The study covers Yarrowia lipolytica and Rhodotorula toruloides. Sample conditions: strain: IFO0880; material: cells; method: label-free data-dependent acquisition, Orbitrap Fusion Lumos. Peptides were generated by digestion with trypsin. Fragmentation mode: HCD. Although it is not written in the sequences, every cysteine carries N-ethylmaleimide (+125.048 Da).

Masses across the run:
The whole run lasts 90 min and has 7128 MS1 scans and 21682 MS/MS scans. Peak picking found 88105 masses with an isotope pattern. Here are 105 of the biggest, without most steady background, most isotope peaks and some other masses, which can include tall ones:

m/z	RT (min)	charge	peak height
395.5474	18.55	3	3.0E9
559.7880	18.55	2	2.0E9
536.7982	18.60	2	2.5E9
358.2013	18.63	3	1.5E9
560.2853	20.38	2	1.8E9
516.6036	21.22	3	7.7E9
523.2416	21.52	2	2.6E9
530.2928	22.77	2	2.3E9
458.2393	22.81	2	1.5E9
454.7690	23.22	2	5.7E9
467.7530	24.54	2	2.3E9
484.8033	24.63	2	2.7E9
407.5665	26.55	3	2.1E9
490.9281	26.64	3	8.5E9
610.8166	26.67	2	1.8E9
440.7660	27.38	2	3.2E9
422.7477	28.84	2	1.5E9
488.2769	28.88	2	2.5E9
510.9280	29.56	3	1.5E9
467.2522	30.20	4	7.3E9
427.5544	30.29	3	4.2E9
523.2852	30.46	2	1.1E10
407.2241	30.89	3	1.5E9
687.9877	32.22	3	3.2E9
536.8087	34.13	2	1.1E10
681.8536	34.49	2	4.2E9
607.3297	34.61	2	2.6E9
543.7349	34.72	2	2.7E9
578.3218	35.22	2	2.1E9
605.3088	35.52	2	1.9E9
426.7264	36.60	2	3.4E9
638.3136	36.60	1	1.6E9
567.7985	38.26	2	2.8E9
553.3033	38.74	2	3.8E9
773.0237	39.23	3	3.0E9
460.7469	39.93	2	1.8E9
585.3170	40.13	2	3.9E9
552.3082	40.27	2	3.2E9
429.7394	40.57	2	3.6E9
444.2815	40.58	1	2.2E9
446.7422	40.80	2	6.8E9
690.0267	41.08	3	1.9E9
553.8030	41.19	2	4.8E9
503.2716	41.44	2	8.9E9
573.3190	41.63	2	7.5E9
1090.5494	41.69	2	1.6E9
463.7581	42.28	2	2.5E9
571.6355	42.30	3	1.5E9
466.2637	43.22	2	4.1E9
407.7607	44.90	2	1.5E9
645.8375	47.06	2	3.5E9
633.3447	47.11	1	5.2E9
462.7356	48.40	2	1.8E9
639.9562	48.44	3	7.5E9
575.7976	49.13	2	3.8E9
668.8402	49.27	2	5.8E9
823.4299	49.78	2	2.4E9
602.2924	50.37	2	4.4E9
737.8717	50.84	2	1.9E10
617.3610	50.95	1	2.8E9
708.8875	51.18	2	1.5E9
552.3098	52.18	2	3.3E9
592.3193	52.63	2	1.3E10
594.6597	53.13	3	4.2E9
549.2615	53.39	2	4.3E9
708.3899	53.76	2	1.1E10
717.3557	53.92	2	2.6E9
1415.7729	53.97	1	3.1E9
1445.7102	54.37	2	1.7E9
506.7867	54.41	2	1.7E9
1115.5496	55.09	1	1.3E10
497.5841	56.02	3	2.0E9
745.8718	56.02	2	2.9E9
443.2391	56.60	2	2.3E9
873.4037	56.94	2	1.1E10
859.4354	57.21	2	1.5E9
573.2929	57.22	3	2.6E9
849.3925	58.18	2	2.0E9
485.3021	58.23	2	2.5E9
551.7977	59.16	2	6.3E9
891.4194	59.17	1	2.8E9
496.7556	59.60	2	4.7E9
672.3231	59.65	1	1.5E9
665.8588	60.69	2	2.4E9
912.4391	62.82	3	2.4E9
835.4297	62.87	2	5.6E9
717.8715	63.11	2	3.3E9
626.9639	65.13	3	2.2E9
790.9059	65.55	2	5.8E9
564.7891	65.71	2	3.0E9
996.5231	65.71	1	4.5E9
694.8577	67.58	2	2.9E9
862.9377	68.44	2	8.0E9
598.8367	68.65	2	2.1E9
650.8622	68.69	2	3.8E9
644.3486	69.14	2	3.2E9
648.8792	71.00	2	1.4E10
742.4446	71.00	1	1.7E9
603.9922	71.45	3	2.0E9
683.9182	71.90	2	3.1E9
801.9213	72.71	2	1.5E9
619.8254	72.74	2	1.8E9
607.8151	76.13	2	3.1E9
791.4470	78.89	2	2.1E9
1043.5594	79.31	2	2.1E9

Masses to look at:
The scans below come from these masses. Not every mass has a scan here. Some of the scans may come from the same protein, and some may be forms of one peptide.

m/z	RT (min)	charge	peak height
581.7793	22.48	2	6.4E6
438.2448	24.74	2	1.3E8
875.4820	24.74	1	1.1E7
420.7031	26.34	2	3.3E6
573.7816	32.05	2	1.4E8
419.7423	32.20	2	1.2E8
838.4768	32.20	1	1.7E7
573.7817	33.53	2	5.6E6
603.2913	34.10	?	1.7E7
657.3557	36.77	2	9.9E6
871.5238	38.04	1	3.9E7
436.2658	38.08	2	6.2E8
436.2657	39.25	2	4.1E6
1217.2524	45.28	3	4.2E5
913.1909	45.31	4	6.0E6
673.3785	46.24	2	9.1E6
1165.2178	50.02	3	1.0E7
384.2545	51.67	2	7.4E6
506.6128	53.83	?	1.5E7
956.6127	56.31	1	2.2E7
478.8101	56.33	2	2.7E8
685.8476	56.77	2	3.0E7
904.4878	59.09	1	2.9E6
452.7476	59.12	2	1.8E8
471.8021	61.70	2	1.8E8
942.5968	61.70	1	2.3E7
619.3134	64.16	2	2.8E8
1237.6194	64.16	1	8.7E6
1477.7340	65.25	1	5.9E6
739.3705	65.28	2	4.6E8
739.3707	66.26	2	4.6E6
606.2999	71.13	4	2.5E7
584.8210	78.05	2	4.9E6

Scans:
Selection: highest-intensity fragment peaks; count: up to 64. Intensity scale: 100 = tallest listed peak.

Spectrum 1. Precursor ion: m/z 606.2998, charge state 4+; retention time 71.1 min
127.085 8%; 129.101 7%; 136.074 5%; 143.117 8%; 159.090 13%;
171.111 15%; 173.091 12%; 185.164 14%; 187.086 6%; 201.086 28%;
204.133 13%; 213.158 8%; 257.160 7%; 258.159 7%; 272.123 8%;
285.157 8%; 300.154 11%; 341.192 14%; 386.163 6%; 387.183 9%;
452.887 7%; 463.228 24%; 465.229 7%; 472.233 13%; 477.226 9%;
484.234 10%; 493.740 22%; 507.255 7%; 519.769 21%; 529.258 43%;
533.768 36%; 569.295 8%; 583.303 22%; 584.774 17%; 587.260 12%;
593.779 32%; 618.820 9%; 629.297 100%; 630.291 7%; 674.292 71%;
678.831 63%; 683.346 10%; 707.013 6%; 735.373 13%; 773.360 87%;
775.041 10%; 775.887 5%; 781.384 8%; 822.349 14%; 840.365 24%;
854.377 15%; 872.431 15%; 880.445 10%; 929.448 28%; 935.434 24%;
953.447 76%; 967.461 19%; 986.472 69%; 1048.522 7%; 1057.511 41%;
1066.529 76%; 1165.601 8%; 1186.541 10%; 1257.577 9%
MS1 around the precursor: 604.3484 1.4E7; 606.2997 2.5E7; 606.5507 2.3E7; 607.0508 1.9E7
Ranking:
  VWDHASGSLLVAEAGGVVSDMHGK [0.65]
  VWDHASGSILVAEAGGVVSDMHGK [0.30]
The sequence fits with Ile and with Leu.
Source protein: 3'(2'),5'-bisphosphate nucleotidase (FGENESH: predicted gene_13.209, A0A0K3CNG3)
Ions assigned for the leading candidate: y1-H2O at 129.101, internal VA-CO at 143.117, W immonium at 159.090, internal VA at 171.111, internal AE-CO at 173.091, internal LV-CO at 185.164, internal AE at 201.086, y2 at 204.133, internal LV at 213.158, a2 at 258.159, internal AEA at 272.123, internal AGGV at 285.157, internal VAE at 300.154, y3 at 341.192, y7++ at 387.183, y14+++ at 452.887, y9++ at 465.229, y4 at 472.233, b9++ at 477.226, y10++ at 493.740, y11++ at 529.258, b10++ at 533.768, b11++ at 583.303, y12-H2O++ at 584.774, y5 at 587.260, y12++ at 593.779, b12++ at 618.820, y13++ at 629.297, y6 at 674.292, y14++ at 678.831, b13++ at 683.346, y15++ at 735.373, y7 at 773.360, y23+++ at 775.041, b16++ at 775.887, b8-H2O at 822.349, b8 at 840.365, y8 at 872.431, y9 at 929.448, b9-H2O at 935.434, b9 at 953.447, y10 at 986.472, b10-H2O at 1048.522, y11 at 1057.511, b10 at 1066.529, b11 at 1165.601, y12 at 1186.541, y13 at 1257.577

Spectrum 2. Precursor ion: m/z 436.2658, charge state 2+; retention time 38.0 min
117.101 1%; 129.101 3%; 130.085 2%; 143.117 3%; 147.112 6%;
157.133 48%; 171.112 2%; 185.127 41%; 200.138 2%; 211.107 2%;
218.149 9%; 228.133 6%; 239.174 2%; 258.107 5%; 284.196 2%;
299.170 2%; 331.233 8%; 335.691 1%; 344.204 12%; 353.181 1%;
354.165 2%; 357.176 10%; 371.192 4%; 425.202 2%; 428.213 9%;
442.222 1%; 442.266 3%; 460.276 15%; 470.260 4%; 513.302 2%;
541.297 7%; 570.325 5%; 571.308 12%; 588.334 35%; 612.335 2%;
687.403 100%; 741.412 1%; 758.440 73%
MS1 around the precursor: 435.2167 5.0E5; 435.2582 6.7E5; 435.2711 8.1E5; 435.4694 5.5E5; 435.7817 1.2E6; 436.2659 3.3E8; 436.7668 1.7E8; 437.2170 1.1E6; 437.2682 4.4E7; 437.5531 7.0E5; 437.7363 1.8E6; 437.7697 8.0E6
Ranking:
  LAVQEIAK [0.99]
Source protein: BY PROTMAP: gi|647401354|emb|CDR47528.1| RHTO0S14e04896g1_1 [Rhodosporidium toruloides] (FGENESH: predicted gene_2.699, A0A0K3C7H8)
Ions assigned: y1-H2O at 129.101, y1-NH3 at 130.085, internal AV-CO at 143.117, y1 at 147.112, a2 at 157.133, internal AV at 171.112, b2 at 185.127, y2-H2O at 200.138, y2 at 218.149, internal VQ at 228.133, internal QE at 258.107, b3 at 284.196, internal AVQ at 299.170, y3 at 331.233, y6-NH3++ at 335.691, y6++ at 344.204, internal QEI-H2O at 353.181, internal VQE at 357.176, internal QEI at 371.192, internal AVQE at 428.213, y4-H2O at 442.266, y4 at 460.276, internal VQEI at 470.260, a5 at 513.302, b5 at 541.297, y5-H2O at 570.325, y5-NH3 at 571.308, y5 at 588.334, y6 at 687.403, y7-NH3 at 741.412, y7 at 758.440

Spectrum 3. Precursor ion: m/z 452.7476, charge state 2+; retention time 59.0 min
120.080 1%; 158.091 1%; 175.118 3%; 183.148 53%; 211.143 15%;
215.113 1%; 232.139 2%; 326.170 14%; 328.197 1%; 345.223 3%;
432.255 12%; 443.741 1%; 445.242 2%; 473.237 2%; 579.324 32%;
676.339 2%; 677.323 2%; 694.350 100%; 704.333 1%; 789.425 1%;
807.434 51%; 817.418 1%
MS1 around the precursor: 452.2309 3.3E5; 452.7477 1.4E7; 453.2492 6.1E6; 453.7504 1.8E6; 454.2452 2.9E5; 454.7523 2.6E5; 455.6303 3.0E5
Ranking:
  PLDFSLGR [0.99]
Source protein: 3'(2'),5'-bisphosphate nucleotidase (FGENESH: predicted gene_13.209, A0A0K3CNG3)
Ions assigned: F immonium at 120.080, y1-NH3 at 158.091, y1 at 175.118, a2 at 183.148, b2 at 211.143, y2-NH3 at 215.113, y2 at 232.139, b3 at 326.170, y3-NH3 at 328.197, y3 at 345.223, y4 at 432.255, p-H2O++ at 443.741, a4 at 445.242, b4 at 473.237, y5 at 579.324, y6-H2O at 676.339, y6-NH3 at 677.323, y6 at 694.350, y7-H2O at 789.425, y7 at 807.434

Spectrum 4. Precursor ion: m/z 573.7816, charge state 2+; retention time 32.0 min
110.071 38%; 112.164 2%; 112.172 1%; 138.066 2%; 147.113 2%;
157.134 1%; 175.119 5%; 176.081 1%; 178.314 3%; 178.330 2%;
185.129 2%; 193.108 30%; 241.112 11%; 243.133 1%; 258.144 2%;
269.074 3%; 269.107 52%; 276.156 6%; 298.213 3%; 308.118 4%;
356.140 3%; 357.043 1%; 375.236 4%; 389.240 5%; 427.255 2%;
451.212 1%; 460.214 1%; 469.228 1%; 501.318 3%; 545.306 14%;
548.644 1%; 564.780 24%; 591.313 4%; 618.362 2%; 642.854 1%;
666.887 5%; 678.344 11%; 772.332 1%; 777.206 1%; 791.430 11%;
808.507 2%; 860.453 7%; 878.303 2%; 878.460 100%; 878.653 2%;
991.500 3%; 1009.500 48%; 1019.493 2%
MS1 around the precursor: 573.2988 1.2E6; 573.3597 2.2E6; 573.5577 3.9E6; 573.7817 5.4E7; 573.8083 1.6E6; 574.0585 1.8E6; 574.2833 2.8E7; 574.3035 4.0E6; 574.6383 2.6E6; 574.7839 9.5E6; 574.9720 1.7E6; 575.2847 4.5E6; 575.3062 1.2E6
Ranking:
  HMSLSSESLR [0.99]
Source protein: Lactonase, 7-bladed beta-propeller-domain containing protein (FGENESH: predicted gene_5.336, A0A0K3CEF4)
Ions assigned: H immonium at 110.071, y1 at 175.119, a2 at 241.112, b2 at 269.107, b3 at 356.140, y3 at 375.236, b4-H2O at 451.212, b4 at 469.228, p-H2O++ at 564.780, y5 at 591.313, y6 at 678.344, b7 at 772.332, y7 at 791.430, y8-H2O at 860.453, y8 at 878.460, y9 at 1009.500

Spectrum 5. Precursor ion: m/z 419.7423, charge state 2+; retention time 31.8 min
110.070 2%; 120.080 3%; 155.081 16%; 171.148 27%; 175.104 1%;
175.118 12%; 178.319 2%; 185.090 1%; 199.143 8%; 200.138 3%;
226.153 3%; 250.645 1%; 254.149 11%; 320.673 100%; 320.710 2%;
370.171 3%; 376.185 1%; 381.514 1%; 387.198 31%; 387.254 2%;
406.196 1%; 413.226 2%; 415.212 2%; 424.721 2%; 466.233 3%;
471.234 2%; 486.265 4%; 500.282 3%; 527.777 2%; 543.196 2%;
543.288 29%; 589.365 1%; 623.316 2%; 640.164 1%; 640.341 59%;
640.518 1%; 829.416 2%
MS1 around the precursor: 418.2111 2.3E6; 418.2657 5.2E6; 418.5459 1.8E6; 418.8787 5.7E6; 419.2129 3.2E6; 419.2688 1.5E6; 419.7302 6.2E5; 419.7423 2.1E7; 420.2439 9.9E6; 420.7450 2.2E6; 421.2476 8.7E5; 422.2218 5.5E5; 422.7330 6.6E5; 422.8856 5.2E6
Ranking:
  VVPGVPDR [0.99]
Source protein: BY PROTMAP: gi|647401354|emb|CDR47528.1| RHTO0S14e04896g1_1 [Rhodosporidium toruloides] (FGENESH: predicted gene_2.699, A0A0K3C7H8)
Ions assigned: internal PG at 155.081, a2 at 171.148, y1 at 175.118, b2 at 199.143, internal VPG at 254.149, y6++ at 320.673, y3-NH3 at 370.171, y3 at 387.198, y4 at 486.265, y5 at 543.288, y6-NH3 at 623.316, y6 at 640.341

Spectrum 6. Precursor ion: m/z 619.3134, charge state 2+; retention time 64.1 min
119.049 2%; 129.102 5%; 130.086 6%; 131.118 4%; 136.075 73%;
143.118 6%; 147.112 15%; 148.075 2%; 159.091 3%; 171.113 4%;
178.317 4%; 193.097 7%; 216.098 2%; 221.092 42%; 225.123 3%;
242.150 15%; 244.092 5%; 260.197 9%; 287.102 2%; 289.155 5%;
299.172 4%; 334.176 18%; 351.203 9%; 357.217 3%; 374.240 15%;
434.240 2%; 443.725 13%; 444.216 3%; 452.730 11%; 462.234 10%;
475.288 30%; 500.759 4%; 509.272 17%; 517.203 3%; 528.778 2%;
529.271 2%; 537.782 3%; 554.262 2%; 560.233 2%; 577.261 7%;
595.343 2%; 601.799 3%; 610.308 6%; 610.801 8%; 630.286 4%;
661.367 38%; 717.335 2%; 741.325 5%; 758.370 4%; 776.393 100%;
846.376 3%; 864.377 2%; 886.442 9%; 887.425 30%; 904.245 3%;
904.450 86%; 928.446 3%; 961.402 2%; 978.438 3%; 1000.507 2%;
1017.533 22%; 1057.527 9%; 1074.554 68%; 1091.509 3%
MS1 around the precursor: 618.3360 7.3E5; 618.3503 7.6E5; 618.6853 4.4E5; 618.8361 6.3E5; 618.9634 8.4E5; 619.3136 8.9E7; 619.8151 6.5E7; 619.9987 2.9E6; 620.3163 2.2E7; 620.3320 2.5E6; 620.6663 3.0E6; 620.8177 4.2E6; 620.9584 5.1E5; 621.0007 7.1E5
Ranking:
  YGLQDWTNIK [0.99]
Source protein: Succinate-semialdehyde dehydrogenase (AAT19DRAFT_8692, A0A2T0AI08)
Ions assigned: y1-H2O at 129.102, y1-NH3 at 130.086, Y immonium at 136.075, internal GL-CO at 143.118, y1 at 147.112, W immonium at 159.091, internal GL at 171.113, a2 at 193.097, internal TN at 216.098, b2 at 221.092, internal LQ at 242.150, internal QD at 244.092, y2 at 260.197, internal GLQ at 299.172, b3 at 334.176, y3-NH3 at 357.217, y3 at 374.240, a4 at 434.240, y7-H2O++ at 443.725, y7++ at 452.730, b4 at 462.234, y4 at 475.288, y8-NH3++ at 500.759, y8++ at 509.272, internal DWTN at 517.203, y9-H2O++ at 528.778, y9-NH3++ at 529.271, y9++ at 537.782, b5-NH3 at 560.233, b5 at 577.261, p-H2O++ at 610.308, p-NH3++ at 610.801, y5 at 661.367, y6 at 776.393, b7-H2O at 846.376, y7-H2O at 886.442, y7-NH3 at 887.425, y7 at 904.450, b8-NH3 at 961.402, b8 at 978.438, y8-NH3 at 1000.507, y8 at 1017.533, y9-NH3 at 1057.527, y9 at 1074.554, b9 at 1091.509

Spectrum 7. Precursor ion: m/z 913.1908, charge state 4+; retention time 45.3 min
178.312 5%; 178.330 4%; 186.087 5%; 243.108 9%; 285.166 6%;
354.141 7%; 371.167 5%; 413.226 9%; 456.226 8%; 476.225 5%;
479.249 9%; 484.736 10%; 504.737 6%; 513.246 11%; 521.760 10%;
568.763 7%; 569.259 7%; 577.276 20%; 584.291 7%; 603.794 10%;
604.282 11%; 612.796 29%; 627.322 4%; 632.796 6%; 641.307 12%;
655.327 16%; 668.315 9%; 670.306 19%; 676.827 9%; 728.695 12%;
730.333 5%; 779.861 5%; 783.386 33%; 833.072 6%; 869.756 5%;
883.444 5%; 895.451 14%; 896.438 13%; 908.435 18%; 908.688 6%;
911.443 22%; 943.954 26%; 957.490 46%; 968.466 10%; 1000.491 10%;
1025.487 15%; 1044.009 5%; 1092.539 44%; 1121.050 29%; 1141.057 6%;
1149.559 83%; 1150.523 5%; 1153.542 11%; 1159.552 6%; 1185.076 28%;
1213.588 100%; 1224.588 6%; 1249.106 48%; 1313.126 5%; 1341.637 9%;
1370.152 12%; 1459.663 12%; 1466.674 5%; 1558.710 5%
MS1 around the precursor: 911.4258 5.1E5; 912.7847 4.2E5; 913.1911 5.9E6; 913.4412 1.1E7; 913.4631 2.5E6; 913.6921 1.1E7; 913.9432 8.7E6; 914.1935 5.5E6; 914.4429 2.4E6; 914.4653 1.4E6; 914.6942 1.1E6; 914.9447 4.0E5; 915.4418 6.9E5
Ranking:
  RQQGGGAQQGGQAGAGGPSLAGTVVGNESDPNWREQK [0.99]
Source protein: BY PROTMAP: gi|647401354|emb|CDR47528.1| RHTO0S14e04896g1_1 [Rhodosporidium toruloides] (FGENESH: predicted gene_2.699, A0A0K3C7H8)
Ions assigned: internal QG at 186.087, internal QGG at 243.108, b2 at 285.166, internal QQGG at 371.167, b3 at 413.226, b9++ at 456.226, b10-NH3++ at 476.225, y7++ at 479.249, b10++ at 484.736, b11-NH3++ at 504.737, b11++ at 513.246, b12-NH3++ at 568.763, b12-NH3++ iso1 at 569.259, b12++ at 577.276, b6 at 584.291, b13-H2O++ at 603.794, b13-NH3++ at 604.282, b13++ at 612.796, b14-NH3++ at 632.796, b14++ at 641.307, b7 at 655.327, b15-NH3++ at 668.315, b15++ at 676.827, y20+++ at 728.695, y12++ at 730.333, y13++ at 779.861, b8 at 783.386, y25+++ at 833.072, a9 at 883.444, y16++ at 908.435, p-H2O++++ at 908.688, b9 at 911.443, y17++ at 943.954, y7 at 957.490, b10 at 968.466, y18++ at 1000.491, b11 at 1025.487, y19++ at 1044.009, y20++ at 1092.539, y21++ at 1121.050, y22++ at 1149.559, b12 at 1153.542, y9 at 1159.552, y23++ at 1185.076, y24++ at 1213.588, b13 at 1224.588, y25++ at 1249.106, y26++ at 1313.126, y27++ at 1341.637, y28++ at 1370.152, y12 at 1459.663, b17 at 1466.674, y13 at 1558.710

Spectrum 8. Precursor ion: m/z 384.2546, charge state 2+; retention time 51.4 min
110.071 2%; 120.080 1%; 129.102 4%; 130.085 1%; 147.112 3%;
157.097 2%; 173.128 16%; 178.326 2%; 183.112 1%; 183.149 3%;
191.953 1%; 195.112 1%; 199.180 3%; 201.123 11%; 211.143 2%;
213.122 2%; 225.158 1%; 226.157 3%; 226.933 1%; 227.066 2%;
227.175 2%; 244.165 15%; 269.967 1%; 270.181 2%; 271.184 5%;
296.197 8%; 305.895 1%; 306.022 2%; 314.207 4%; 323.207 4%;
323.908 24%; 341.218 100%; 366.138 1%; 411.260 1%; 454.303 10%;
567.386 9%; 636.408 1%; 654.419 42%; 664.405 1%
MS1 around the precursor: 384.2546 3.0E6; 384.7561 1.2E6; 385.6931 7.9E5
Ranking:
  ISLLPPK [0.99]
Source protein: Lactonase, 7-bladed beta-propeller-domain containing protein (FGENESH: predicted gene_5.336, A0A0K3CEF4)
Ions assigned: y1-H2O at 129.102, y1-NH3 at 130.085, y1 at 147.112, a2 at 173.128, b2-H2O at 183.112, internal LP-CO at 183.149, internal PP at 195.112, internal LL-CO at 199.180, b2 at 201.123, internal LP at 211.143, internal LL at 227.175, y2 at 244.165, b3-H2O at 296.197, b3 at 314.207, y3-H2O at 323.207, y3 at 341.218, internal SLLP at 411.260, y4 at 454.303, y5 at 567.386, y6-H2O at 636.408, y6 at 654.419

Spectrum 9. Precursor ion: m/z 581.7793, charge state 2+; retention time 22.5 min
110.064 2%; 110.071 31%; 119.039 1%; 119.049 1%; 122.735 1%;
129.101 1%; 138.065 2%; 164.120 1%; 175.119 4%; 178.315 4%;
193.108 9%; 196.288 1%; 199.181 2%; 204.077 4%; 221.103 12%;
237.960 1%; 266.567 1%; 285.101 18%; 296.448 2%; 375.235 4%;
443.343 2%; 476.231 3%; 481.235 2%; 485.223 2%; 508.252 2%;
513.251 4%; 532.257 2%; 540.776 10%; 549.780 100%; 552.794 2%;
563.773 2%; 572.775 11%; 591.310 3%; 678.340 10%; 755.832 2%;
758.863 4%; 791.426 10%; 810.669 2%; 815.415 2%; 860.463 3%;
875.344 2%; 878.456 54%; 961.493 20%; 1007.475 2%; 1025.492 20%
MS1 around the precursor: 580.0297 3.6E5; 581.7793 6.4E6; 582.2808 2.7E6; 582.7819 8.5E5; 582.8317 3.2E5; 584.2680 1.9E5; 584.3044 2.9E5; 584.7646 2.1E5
Compared with scan 4, this peptide measures about 16.00 Da heavier. Recurring here: scan 4's y1, y3, y5, y6, y7 and y8. Shifted by that mass: that scan's b2 to 285.101, y9 to 1025.492.
Ranking:
  HM(+15.99)SLSSESLR [0.99]
Source protein: Lactonase, 7-bladed beta-propeller-domain containing protein (FGENESH: predicted gene_5.336, A0A0K3CEF4)
Ions assigned: H immonium at 110.071, y1 at 175.119, b2-CH4SO at 221.103, b2 at 285.101, y3 at 375.235, b5-CH4SO at 508.252, y9++ at 513.251, p-CH4SO++ at 549.780, p-H2O++ at 572.775, y5 at 591.310, y6 at 678.340, y7 at 791.426, y8 at 878.456, y9-CH4SO at 961.493, y9-H2O at 1007.475, y9 at 1025.492

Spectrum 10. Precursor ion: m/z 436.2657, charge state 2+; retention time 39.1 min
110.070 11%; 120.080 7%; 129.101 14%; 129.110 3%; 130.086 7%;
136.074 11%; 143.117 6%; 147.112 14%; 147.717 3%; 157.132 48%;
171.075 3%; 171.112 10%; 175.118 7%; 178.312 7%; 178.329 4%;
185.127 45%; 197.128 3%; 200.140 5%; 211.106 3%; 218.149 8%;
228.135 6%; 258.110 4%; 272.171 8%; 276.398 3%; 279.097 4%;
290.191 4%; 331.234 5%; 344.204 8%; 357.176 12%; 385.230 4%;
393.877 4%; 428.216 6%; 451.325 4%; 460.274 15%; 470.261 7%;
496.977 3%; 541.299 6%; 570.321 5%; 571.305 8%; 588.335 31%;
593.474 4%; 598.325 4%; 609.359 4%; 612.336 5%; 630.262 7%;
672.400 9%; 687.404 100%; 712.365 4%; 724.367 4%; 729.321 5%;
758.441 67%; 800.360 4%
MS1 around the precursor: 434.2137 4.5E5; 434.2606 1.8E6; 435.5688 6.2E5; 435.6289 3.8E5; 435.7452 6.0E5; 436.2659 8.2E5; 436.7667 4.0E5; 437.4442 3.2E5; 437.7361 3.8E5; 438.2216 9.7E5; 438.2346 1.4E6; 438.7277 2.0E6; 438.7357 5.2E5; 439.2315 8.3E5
The same precursor as scan 2. Shared peaks include scan 2's y1, y2, y3, y4, y5, y6, y6++ and y7.
Ranking:
  LAVQEIAK [0.99]
Source protein: BY PROTMAP: gi|647401354|emb|CDR47528.1| RHTO0S14e04896g1_1 [Rhodosporidium toruloides] (FGENESH: predicted gene_2.699, A0A0K3C7H8)
Ions assigned: y1-H2O at 129.101, y1-NH3 at 130.086, internal AV-CO at 143.117, y1 at 147.112, a2 at 157.132, internal AV at 171.112, b2 at 185.127, y2-H2O at 200.140, y2 at 218.149, internal VQ at 228.135, internal QE at 258.110, y3 at 331.234, y6++ at 344.204, internal VQE at 357.176, internal AVQE at 428.216, y4 at 460.274, internal VQEI at 470.261, b5 at 541.299, y5-H2O at 570.321, y5-NH3 at 571.305, y5 at 588.335, y6 at 687.404, y7 at 758.441

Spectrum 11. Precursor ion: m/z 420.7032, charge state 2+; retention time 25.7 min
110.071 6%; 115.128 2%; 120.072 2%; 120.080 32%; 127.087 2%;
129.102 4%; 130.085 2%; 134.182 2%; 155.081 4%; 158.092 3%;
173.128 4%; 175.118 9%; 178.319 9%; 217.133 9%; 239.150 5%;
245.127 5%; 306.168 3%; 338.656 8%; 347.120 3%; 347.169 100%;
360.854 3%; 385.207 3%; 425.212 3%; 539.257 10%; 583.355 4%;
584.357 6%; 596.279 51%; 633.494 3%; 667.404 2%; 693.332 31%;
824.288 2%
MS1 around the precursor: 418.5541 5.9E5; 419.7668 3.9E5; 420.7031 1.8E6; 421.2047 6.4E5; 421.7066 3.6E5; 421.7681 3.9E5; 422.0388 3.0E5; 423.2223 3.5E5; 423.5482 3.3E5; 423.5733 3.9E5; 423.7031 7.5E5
Ranking:
  FPGNYSR [0.99]
Source protein: FGENESH: predicted gene_8.469 protein (FGENESH: predicted gene_8.469, A0A0K3CIG6)
Ions assigned: F immonium at 120.080, internal PG-CO at 127.087, internal PG at 155.081, y1-NH3 at 158.092, y1 at 175.118, a2 at 217.133, b2 at 245.127, y6-NH3++ at 338.656, y6++ at 347.169, y3 at 425.212, y4 at 539.257, y5 at 596.279, y6 at 693.332

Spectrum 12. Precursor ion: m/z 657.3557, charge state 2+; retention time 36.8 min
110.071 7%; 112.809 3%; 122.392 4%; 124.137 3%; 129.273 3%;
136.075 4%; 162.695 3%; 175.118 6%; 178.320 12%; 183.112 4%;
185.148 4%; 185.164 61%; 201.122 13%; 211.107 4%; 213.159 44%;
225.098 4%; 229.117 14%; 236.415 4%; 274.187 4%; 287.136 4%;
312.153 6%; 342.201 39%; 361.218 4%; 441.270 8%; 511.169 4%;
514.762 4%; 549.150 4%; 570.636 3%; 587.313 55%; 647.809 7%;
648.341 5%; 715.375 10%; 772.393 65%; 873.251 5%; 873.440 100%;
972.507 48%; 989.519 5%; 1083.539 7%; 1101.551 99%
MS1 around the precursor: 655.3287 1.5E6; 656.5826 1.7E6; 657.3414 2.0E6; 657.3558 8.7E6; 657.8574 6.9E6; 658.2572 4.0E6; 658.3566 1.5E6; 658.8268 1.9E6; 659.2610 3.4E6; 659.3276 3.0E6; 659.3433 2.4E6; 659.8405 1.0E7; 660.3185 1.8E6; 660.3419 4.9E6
Ranking:
  IVEVTGQPESVR [0.99]
Source protein: BY PROTMAP: gi|647401354|emb|CDR47528.1| RHTO0S14e04896g1_1 [Rhodosporidium toruloides] (FGENESH: predicted gene_2.699, A0A0K3C7H8)
Ions assigned: y1 at 175.118, internal VT-H2O at 183.112, a2 at 185.164, internal VT at 201.122, internal VE-H2O at 211.107, b2 at 213.159, internal VE at 229.117, y2 at 274.187, internal TGQ at 287.136, b3 at 342.201, y3 at 361.218, b4 at 441.270, y5 at 587.313, y6 at 715.375, y7 at 772.393, y8 at 873.440, y9 at 972.507, y10-H2O at 1083.539, y10 at 1101.551

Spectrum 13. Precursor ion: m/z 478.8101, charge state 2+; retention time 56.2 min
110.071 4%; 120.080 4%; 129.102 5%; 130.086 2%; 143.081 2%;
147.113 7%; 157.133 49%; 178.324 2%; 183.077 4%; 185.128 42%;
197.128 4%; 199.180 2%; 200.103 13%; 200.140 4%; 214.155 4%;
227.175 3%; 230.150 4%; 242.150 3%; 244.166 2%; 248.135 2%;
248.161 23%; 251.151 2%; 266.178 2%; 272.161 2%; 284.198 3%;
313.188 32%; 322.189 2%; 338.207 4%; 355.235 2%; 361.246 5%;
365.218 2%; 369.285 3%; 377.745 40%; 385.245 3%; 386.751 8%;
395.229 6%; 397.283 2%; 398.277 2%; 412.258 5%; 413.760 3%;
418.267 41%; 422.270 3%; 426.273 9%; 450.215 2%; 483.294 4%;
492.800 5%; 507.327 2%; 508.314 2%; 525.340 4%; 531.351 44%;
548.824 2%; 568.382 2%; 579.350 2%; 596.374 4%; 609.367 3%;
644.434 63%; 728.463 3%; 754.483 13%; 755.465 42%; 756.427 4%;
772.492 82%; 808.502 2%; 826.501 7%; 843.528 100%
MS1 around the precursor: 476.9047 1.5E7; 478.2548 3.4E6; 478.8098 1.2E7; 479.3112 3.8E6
Ranking:
  IAQLLGITK [0.99]
Source protein: 3'(2'),5'-bisphosphate nucleotidase (FGENESH: predicted gene_13.209, A0A0K3CNG3)
Ions assigned: y1-H2O at 129.102, y1-NH3 at 130.086, y1 at 147.113, a2 at 157.133, b2 at 185.128, internal LL-CO at 199.180, internal AQ at 200.103, internal QL-CO at 214.155, internal LL at 227.175, y2-H2O at 230.150, internal QL at 242.150, y2 at 248.161, y5++ at 266.178, internal GIT at 272.161, internal LLG at 284.198, b3 at 313.188, internal QLL at 355.235, y3 at 361.246, y7-H2O++ at 377.745, internal LGIT at 385.245, y7++ at 386.751, internal LLGI at 397.283, a4 at 398.277, internal QLLG at 412.258, y8-NH3++ at 413.760, y4 at 418.267, y8++ at 422.270, b4 at 426.273, y5 at 531.351, a6 at 568.382, b6-NH3 at 579.350, b6 at 596.374, y6 at 644.434, y7-H2O at 754.483, y7-NH3 at 755.465, y7 at 772.492, y8-NH3 at 826.501, y8 at 843.528

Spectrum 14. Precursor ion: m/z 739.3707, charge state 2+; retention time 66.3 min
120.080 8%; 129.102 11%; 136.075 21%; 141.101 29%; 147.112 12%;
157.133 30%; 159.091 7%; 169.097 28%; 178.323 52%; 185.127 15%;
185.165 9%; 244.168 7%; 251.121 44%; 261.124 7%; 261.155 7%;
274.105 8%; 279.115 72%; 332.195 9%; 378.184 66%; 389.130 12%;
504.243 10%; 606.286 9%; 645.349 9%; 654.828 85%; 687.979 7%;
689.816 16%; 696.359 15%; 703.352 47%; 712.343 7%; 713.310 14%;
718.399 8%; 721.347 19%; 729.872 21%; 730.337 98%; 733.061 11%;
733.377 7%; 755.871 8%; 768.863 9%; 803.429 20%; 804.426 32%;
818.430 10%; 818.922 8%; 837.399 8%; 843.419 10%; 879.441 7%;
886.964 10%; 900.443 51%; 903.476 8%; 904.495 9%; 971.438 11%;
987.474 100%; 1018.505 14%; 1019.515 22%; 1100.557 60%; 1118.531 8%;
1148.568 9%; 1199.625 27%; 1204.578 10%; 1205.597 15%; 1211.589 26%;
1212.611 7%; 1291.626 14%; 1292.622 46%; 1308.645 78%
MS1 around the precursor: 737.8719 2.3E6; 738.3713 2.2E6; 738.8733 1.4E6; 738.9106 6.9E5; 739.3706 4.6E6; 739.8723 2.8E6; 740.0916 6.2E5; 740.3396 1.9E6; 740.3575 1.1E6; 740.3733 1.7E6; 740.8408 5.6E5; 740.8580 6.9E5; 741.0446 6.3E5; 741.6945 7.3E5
Ranking:
  MFVISGLPENNEK [0.99]
Source protein: BY PROTMAP: gi|647401354|emb|CDR47528.1| RHTO0S14e04896g1_1 [Rhodosporidium toruloides] (FGENESH: predicted gene_2.699, A0A0K3C7H8)
Ions assigned: F immonium at 120.080, y1-H2O at 129.102, y1 at 147.112, a2 at 251.121, b2 at 279.115, b3 at 378.184, y4 at 504.243, y6-NH3 at 713.310, y6 at 730.337, y7 at 843.419, y8 at 900.443, y9 at 987.474, y10 at 1100.557, y11 at 1199.625

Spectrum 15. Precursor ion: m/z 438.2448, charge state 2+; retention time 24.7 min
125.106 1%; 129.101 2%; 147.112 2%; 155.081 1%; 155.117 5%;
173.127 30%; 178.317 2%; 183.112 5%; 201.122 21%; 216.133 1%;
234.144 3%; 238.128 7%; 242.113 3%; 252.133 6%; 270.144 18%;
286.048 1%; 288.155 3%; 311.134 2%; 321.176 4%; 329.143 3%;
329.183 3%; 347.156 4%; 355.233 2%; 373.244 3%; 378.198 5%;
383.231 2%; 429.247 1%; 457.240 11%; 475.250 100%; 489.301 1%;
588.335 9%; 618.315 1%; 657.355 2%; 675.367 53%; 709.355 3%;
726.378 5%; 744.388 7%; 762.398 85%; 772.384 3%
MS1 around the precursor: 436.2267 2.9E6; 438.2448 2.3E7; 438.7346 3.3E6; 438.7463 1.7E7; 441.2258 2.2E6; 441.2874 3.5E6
Ranking:
  ISSLPGSSK [0.99]
Source protein: RHTO0S04e00188g1_1 (RHTO0S_04e00188g, A0A061AN85)
Ions assigned: y1-H2O at 129.101, y1 at 147.112, internal PG at 155.081, a2 at 173.127, b2-H2O at 183.112, b2 at 201.122, y2-H2O at 216.133, y2 at 234.144, y5++ at 238.128, internal PGS at 242.113, b3-H2O at 270.144, b3 at 288.155, y3 at 321.176, internal PGSS at 329.143, y7-H2O++ at 329.183, y4 at 378.198, b4-H2O at 383.231, y5-H2O at 457.240, y5 at 475.250, y6 at 588.335, y7-H2O at 657.355, y7 at 675.367, y8-H2O at 744.388, y8 at 762.398

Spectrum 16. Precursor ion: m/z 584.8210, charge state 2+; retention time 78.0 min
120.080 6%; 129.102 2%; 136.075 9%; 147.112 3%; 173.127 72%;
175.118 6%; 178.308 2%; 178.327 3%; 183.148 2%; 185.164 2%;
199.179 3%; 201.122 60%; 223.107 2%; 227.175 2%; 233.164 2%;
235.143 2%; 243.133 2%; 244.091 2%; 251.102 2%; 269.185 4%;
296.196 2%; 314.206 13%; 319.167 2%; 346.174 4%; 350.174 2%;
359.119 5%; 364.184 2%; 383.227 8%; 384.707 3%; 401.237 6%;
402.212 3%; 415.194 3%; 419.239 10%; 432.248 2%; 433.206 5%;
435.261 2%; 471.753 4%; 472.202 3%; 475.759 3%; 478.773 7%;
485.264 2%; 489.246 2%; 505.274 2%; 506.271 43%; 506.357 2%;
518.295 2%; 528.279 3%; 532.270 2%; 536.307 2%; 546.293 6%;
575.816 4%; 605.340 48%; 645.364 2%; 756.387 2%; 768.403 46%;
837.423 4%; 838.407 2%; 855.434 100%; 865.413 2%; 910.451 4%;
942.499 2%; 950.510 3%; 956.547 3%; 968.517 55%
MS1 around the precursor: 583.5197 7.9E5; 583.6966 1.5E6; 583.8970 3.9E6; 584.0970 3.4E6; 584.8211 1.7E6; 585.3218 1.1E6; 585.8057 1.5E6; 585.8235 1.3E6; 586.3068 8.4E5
Ranking:
  SLLSYVSPFR [0.99]
Source protein: FGENESH: predicted gene_8.469 protein (FGENESH: predicted gene_8.469, A0A0K3CIG6)
Ions assigned: F immonium at 120.080, Y immonium at 136.075, a2 at 173.127, y1 at 175.118, internal LL-CO at 199.179, b2 at 201.122, internal SY-CO at 223.107, internal LL at 227.175, internal SY at 251.102, b3-H2O at 296.196, b3 at 314.206, internal LSY-H2O at 346.174, internal LSY at 364.184, b4-H2O at 383.227, y6++ at 384.707, b4 at 401.237, y3-NH3 at 402.212, y3 at 419.239, y8-H2O++ at 475.759, y4-NH3 at 489.246, y4 at 506.271, b5-H2O at 546.293, p-H2O++ at 575.816, y5 at 605.340, b6-H2O at 645.364, y6 at 768.403, y7-H2O at 837.423, y7-NH3 at 838.407, y7 at 855.434, y8-H2O at 950.510, y8 at 968.517

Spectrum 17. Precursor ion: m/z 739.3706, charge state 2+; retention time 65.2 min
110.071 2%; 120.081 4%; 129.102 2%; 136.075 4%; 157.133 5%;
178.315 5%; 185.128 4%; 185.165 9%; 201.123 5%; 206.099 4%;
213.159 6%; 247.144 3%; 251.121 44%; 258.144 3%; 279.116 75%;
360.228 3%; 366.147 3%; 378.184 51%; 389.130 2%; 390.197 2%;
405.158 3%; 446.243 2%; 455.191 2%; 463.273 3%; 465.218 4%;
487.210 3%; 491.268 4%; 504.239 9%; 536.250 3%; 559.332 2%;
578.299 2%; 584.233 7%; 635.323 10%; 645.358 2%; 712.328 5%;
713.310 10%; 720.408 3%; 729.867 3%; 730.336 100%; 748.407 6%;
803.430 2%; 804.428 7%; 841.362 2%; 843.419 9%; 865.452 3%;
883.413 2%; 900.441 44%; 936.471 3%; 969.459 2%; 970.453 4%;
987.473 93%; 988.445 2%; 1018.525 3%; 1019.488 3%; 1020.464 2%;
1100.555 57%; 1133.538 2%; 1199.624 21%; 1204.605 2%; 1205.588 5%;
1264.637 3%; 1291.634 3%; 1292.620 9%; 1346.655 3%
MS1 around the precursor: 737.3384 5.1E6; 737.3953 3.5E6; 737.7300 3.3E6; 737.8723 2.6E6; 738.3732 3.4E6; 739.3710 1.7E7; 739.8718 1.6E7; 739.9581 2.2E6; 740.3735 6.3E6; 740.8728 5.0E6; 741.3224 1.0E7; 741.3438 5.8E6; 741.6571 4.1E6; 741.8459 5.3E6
The same precursor as scan 14. Recurring here: scan 14's b3, y4, y6, y7, y8, y9, y10 and y11.
Ranking:
  MFVISGLPENNEK [0.99]
Source protein: BY PROTMAP: gi|647401354|emb|CDR47528.1| RHTO0S14e04896g1_1 [Rhodosporidium toruloides] (FGENESH: predicted gene_2.699, A0A0K3C7H8)
Ions assigned: F immonium at 120.081, y1-H2O at 129.102, internal VI-CO at 185.165, internal IS at 201.123, internal VI at 213.159, internal FV at 247.144, a2 at 251.121, y2-H2O at 258.144, b2 at 279.116, internal FVI at 360.228, b3 at 378.184, y3 at 390.197, internal PENN at 455.191, a4 at 463.273, y4-NH3 at 487.210, b4 at 491.268, y4 at 504.239, b5 at 578.299, internal PENNE at 584.233, b6 at 635.323, y6-H2O at 712.328, y6-NH3 at 713.310, a7 at 720.408, y6 at 730.336, b7 at 748.407, y7 at 843.419, y8-NH3 at 883.413, y8 at 900.441, y9-H2O at 969.459, y9-NH3 at 970.453, y9 at 987.473, y10 at 1100.555, y11 at 1199.624

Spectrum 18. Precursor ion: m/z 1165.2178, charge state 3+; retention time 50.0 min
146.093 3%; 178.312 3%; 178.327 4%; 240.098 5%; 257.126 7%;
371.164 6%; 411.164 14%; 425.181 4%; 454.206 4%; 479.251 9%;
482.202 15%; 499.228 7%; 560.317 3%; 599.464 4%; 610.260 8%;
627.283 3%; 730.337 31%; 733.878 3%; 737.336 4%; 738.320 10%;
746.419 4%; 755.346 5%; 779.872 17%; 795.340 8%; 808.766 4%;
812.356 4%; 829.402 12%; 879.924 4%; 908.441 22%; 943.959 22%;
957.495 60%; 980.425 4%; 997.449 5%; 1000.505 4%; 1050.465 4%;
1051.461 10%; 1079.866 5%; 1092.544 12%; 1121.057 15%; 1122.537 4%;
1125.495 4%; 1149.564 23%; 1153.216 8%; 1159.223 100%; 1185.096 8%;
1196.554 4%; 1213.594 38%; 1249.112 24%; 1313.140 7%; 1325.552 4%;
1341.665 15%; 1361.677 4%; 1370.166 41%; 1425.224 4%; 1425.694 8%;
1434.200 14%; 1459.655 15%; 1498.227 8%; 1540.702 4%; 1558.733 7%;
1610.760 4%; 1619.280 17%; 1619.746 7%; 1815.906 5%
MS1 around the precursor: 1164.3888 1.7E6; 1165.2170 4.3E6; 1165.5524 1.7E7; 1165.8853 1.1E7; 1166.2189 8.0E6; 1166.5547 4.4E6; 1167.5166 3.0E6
Against scan 7, the neutral mass is about 156.10 Da lighter. The peaks in common include scan 7's y21++, y22++, y23++, y24++, y25++, y26++, y27++ and y28++. Moved by the same mass: scan 7's b3 to 257.126 (b2 here), b7 to 499.228 (b6 here), b8 to 627.283 (b7 here), b9 to 755.346 (b8 here), b12 to 997.449 (b11 here).
Ranking:
  QQGGGAQQGGQAGAGGPSLAGTVVGNESDPNWREQK [0.99]
Source protein: BY PROTMAP: gi|647401354|emb|CDR47528.1| RHTO0S14e04896g1_1 [Rhodosporidium toruloides] (FGENESH: predicted gene_2.699, A0A0K3C7H8)
Ions assigned: b2-NH3 at 240.098, b2 at 257.126, b4 at 371.164, b5-NH3 at 411.164, y7++ at 479.251, b6-NH3 at 482.202, b6 at 499.228, y4 at 560.317, b7-NH3 at 610.260, b7 at 627.283, y12++ at 730.337, b8-H2O at 737.336, b8-NH3 at 738.320, b8 at 755.346, y13++ at 779.872, b9-NH3 at 795.340, y14++ at 829.402, y15++ at 879.924, y16++ at 908.441, y17++ at 943.959, y7 at 957.495, b11-NH3 at 980.425, b11 at 997.449, y18++ at 1000.505, b12-H2O at 1050.465, b12-NH3 at 1051.461, y20++ at 1092.544, y21++ at 1121.057, y35+++ at 1122.537, b13 at 1125.495, y22++ at 1149.564, p-H2O+++ at 1159.223, y23++ at 1185.096, b14 at 1196.554, y24++ at 1213.594, y25++ at 1249.112, y26++ at 1313.140, y27++ at 1341.665, y28++ at 1370.166, y29-NH3++ at 1425.694, y29++ at 1434.200, y12 at 1459.655, y30++ at 1498.227, y13 at 1558.733, y34-NH3++ at 1610.760, y34++ at 1619.280

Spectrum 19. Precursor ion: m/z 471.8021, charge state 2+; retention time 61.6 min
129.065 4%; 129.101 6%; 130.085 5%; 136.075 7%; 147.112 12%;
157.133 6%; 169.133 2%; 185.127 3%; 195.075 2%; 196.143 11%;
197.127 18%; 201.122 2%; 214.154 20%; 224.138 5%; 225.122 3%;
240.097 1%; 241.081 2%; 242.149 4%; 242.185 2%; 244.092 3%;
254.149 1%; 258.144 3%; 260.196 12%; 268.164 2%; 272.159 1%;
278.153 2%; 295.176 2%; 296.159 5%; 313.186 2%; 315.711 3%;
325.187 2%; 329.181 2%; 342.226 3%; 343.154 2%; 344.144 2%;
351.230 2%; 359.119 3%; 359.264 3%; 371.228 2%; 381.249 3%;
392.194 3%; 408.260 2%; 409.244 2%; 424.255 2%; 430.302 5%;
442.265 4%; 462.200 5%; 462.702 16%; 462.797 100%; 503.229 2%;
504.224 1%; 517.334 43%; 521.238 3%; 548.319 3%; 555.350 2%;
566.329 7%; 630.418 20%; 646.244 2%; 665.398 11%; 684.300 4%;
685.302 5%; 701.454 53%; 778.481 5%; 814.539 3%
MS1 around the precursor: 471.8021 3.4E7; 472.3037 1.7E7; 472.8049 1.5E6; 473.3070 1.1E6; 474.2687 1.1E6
Ranking:
  QIALSAVLK [0.99]
Source protein: 3'(2'),5'-bisphosphate nucleotidase (FGENESH: predicted gene_13.209, A0A0K3CNG3)
Ions assigned: y1-H2O at 129.101, y1-NH3 at 130.085, y1 at 147.112, internal IA-CO at 157.133, internal IA at 185.127, internal LS at 201.122, a2 at 214.154, b2-H2O at 224.138, b2-NH3 at 225.122, b2 at 242.149, y2-H2O at 242.185, internal ALS-H2O at 254.149, internal SAV at 258.144, y2 at 260.196, internal ALS at 272.159, b3-H2O at 295.176, b3-NH3 at 296.159, b3 at 313.186, y6++ at 315.711, y7-H2O++ at 342.226, y7++ at 351.230, y3 at 359.264, internal LSAV at 371.228, b4-H2O at 408.260, b4-NH3 at 409.244, y4 at 430.302, p-H2O++ at 462.797, y5 at 517.334, b6-H2O at 566.329, y6 at 630.418, b7-H2O at 665.398, y7 at 701.454, b8-H2O at 778.481, y8 at 814.539

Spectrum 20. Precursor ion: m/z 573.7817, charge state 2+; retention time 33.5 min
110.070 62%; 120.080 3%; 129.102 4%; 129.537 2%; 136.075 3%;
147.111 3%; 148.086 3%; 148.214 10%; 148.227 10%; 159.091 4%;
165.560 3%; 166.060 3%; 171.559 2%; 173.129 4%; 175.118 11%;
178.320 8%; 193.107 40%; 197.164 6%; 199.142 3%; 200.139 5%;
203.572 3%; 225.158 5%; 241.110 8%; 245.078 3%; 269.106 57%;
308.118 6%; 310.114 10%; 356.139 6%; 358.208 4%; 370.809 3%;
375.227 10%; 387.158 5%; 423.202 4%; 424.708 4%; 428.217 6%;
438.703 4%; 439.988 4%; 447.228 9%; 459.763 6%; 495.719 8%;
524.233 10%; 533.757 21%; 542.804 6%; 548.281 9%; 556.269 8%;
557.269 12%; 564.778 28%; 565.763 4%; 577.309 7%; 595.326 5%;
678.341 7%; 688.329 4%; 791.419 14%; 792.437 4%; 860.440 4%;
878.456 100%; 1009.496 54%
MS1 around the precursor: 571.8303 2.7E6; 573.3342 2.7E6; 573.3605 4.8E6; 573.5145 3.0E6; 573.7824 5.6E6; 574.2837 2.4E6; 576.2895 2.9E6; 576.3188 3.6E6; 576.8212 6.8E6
The same precursor as scan 4, but 2 min later. The peaks in common include scan 4's b2, b3, y1, y6, y7, y8 and y9.
Ranking:
  HMSLSSESLR [0.99]
Source protein: Lactonase, 7-bladed beta-propeller-domain containing protein (FGENESH: predicted gene_5.336, A0A0K3CEF4)
Ions assigned: H immonium at 110.070, y1 at 175.118, a2 at 241.110, b2 at 269.106, b3 at 356.139, y3-NH3 at 358.208, p-H2O++ at 564.778, y6 at 678.341, y7 at 791.419, y8-H2O at 860.440, y8 at 878.456, y9 at 1009.496

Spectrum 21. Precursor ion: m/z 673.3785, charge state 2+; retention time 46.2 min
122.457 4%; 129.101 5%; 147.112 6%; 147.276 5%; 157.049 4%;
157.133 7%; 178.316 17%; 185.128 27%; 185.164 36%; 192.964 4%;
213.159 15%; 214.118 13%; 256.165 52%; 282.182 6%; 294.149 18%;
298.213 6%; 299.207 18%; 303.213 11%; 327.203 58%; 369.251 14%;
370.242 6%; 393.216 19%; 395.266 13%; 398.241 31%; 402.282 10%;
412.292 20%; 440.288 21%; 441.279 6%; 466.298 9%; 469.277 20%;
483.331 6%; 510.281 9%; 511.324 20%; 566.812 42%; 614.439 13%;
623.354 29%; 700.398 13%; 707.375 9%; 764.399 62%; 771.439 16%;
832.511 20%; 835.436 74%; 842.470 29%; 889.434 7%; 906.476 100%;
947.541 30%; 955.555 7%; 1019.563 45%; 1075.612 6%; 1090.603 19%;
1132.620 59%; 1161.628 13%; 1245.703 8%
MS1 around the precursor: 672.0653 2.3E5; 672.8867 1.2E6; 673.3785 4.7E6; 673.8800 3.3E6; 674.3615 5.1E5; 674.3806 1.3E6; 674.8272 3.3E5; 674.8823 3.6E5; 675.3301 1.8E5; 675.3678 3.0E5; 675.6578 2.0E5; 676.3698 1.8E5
Ranking:
  LAAALAAGNTVVM(+15.99)K [0.99]
Source protein: Succinate-semialdehyde dehydrogenase (AAT19DRAFT_8692, A0A2T0AI08)
Ions assigned: y1-H2O at 129.101, y1 at 147.112, a2 at 157.133, b2 at 185.128, internal AAA at 214.118, b3 at 256.165, y2 at 294.149, a4 at 299.207, b4 at 327.203, y3 at 393.216, a5 at 412.292, b5 at 440.288, a6 at 483.331, y10++ at 510.281, b6 at 511.324, y7-CH4SO at 700.398, y6 at 707.375, y7 at 764.399, y8-CH4SO at 771.439, y8 at 835.436, y9-CH4SO at 842.470, y9-NH3 at 889.434, y9 at 906.476, y10-CH4SO at 955.555, y10 at 1019.563, y11 at 1090.603, y12 at 1161.628
Another precursor seems to contribute: VLGQDSMLVVRK [z=2] - b2 at 213.159, y2 at 303.213, b4 at 398.241, y3 at 402.282, y5 at 614.439, y7 at 832.511, y8 at 947.541, y10 at 1132.620, y11 at 1245.703

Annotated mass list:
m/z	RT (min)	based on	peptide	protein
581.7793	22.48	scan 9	HM(+15.99)SLSSESLR	Lactonase, 7-bladed beta-propeller-domain containing protein (A0A0K3CEF4)
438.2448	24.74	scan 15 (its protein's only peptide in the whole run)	ISSLPGSSK	RHTO0S04e00188g1_1 (A0A061AN85) (rests on one peptide)
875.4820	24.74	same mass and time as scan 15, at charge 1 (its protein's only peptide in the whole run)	ISSLPGSSK	RHTO0S04e00188g1_1 (A0A061AN85) (rests on one peptide)
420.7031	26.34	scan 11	FPGNYSR	FGENESH: predicted gene_8.469 protein (A0A0K3CIG6)
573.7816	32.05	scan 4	HMSLSSESLR	Lactonase, 7-bladed beta-propeller-domain containing protein (A0A0K3CEF4)
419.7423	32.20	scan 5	VVPGVPDR	BY PROTMAP: gi|647401354|emb|CDR47528.1| RHTO0S14e04896g1_1 [Rhodosporidium toruloides] (A0A0K3C7H8)
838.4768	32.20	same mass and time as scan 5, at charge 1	VVPGVPDR	BY PROTMAP: gi|647401354|emb|CDR47528.1| RHTO0S14e04896g1_1 [Rhodosporidium toruloides] (A0A0K3C7H8)
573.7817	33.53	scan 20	HMSLSSESLR	Lactonase, 7-bladed beta-propeller-domain containing protein (A0A0K3CEF4)
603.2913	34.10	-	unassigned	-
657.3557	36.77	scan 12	IVEVTGQPESVR	BY PROTMAP: gi|647401354|emb|CDR47528.1| RHTO0S14e04896g1_1 [Rhodosporidium toruloides] (A0A0K3C7H8)
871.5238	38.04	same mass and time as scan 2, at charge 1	LAVQEIAK	BY PROTMAP: gi|647401354|emb|CDR47528.1| RHTO0S14e04896g1_1 [Rhodosporidium toruloides] (A0A0K3C7H8)
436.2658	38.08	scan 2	LAVQEIAK	BY PROTMAP: gi|647401354|emb|CDR47528.1| RHTO0S14e04896g1_1 [Rhodosporidium toruloides] (A0A0K3C7H8)
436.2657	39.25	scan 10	LAVQEIAK	BY PROTMAP: gi|647401354|emb|CDR47528.1| RHTO0S14e04896g1_1 [Rhodosporidium toruloides] (A0A0K3C7H8)
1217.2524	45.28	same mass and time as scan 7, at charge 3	RQQGGGAQQGGQAGAGGPSLAGTVVGNESDPNWREQK	BY PROTMAP: gi|647401354|emb|CDR47528.1| RHTO0S14e04896g1_1 [Rhodosporidium toruloides] (A0A0K3C7H8)
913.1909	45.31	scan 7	RQQGGGAQQGGQAGAGGPSLAGTVVGNESDPNWREQK	BY PROTMAP: gi|647401354|emb|CDR47528.1| RHTO0S14e04896g1_1 [Rhodosporidium toruloides] (A0A0K3C7H8)
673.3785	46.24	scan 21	LAAALAAGNTVVM(+15.99)K	Succinate-semialdehyde dehydrogenase (A0A2T0AI08)
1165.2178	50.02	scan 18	QQGGGAQQGGQAGAGGPSLAGTVVGNESDPNWREQK	BY PROTMAP: gi|647401354|emb|CDR47528.1| RHTO0S14e04896g1_1 [Rhodosporidium toruloides] (A0A0K3C7H8)
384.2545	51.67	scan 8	ISLLPPK	Lactonase, 7-bladed beta-propeller-domain containing protein (A0A0K3CEF4)
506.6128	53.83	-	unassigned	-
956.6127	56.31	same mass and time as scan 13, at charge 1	IAQLLGITK	3'(2'),5'-bisphosphate nucleotidase (A0A0K3CNG3)
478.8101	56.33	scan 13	IAQLLGITK	3'(2'),5'-bisphosphate nucleotidase (A0A0K3CNG3)
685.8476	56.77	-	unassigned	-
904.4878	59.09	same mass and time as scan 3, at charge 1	PLDFSLGR	3'(2'),5'-bisphosphate nucleotidase (A0A0K3CNG3)
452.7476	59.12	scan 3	PLDFSLGR	3'(2'),5'-bisphosphate nucleotidase (A0A0K3CNG3)
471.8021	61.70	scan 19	QIALSAVLK	3'(2'),5'-bisphosphate nucleotidase (A0A0K3CNG3)
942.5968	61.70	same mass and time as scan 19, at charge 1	QIALSAVLK	3'(2'),5'-bisphosphate nucleotidase (A0A0K3CNG3)
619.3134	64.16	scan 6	YGLQDWTNIK	Succinate-semialdehyde dehydrogenase (A0A2T0AI08)
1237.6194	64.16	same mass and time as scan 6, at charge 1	YGLQDWTNIK	Succinate-semialdehyde dehydrogenase (A0A2T0AI08)
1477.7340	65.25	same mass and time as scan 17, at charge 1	MFVISGLPENNEK	BY PROTMAP: gi|647401354|emb|CDR47528.1| RHTO0S14e04896g1_1 [Rhodosporidium toruloides] (A0A0K3C7H8)
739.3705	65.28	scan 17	MFVISGLPENNEK	BY PROTMAP: gi|647401354|emb|CDR47528.1| RHTO0S14e04896g1_1 [Rhodosporidium toruloides] (A0A0K3C7H8)
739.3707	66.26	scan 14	MFVISGLPENNEK	BY PROTMAP: gi|647401354|emb|CDR47528.1| RHTO0S14e04896g1_1 [Rhodosporidium toruloides] (A0A0K3C7H8)
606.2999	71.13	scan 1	VWDHASGSLLVAEAGGVVSDMHGK (I or L uncertain)	3'(2'),5'-bisphosphate nucleotidase (A0A0K3CNG3)
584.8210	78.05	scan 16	SLLSYVSPFR	FGENESH: predicted gene_8.469 protein (A0A0K3CIG6)

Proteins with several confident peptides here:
- Scans 1, 3, 13 and 19: 4 peptides of 3'(2'),5'-bisphosphate nucleotidase (FGENESH: predicted gene_13.209, A0A0K3CNG3). These scans cover residues 11-19, 248-256 and 291-322 of its 354 residues.
- Scans 2, 5, 7, 10, 12, 14, 17 and 18: 6 peptides of BY PROTMAP: gi|647401354|emb|CDR47528.1| RHTO0S14e04896g1_1 [Rhodosporidium toruloides] (FGENESH: predicted gene_2.699, A0A0K3C7H8). These scans cover residues 101-108, 202-221, 303-339 and 383-395 of its 435 residues.
- Scans 4, 8, 9 and 20: 2 peptides of Lactonase, 7-bladed beta-propeller-domain containing protein (FGENESH: predicted gene_5.336, A0A0K3CEF4). These scans cover residues 261-267 and 343-352 of its 409 residues.
- Scans 6 and 21: 2 peptides of Succinate-semialdehyde dehydrogenase (AAT19DRAFT_8692, A0A2T0AI08). These scans cover residues 176-189 and 477-486 of its 493 residues.
- Scans 11 and 16: 2 peptides of FGENESH: predicted gene_8.469 protein (FGENESH: predicted gene_8.469, A0A0K3CIG6). These scans cover residues 38-47 and 168-174 of its 745 residues.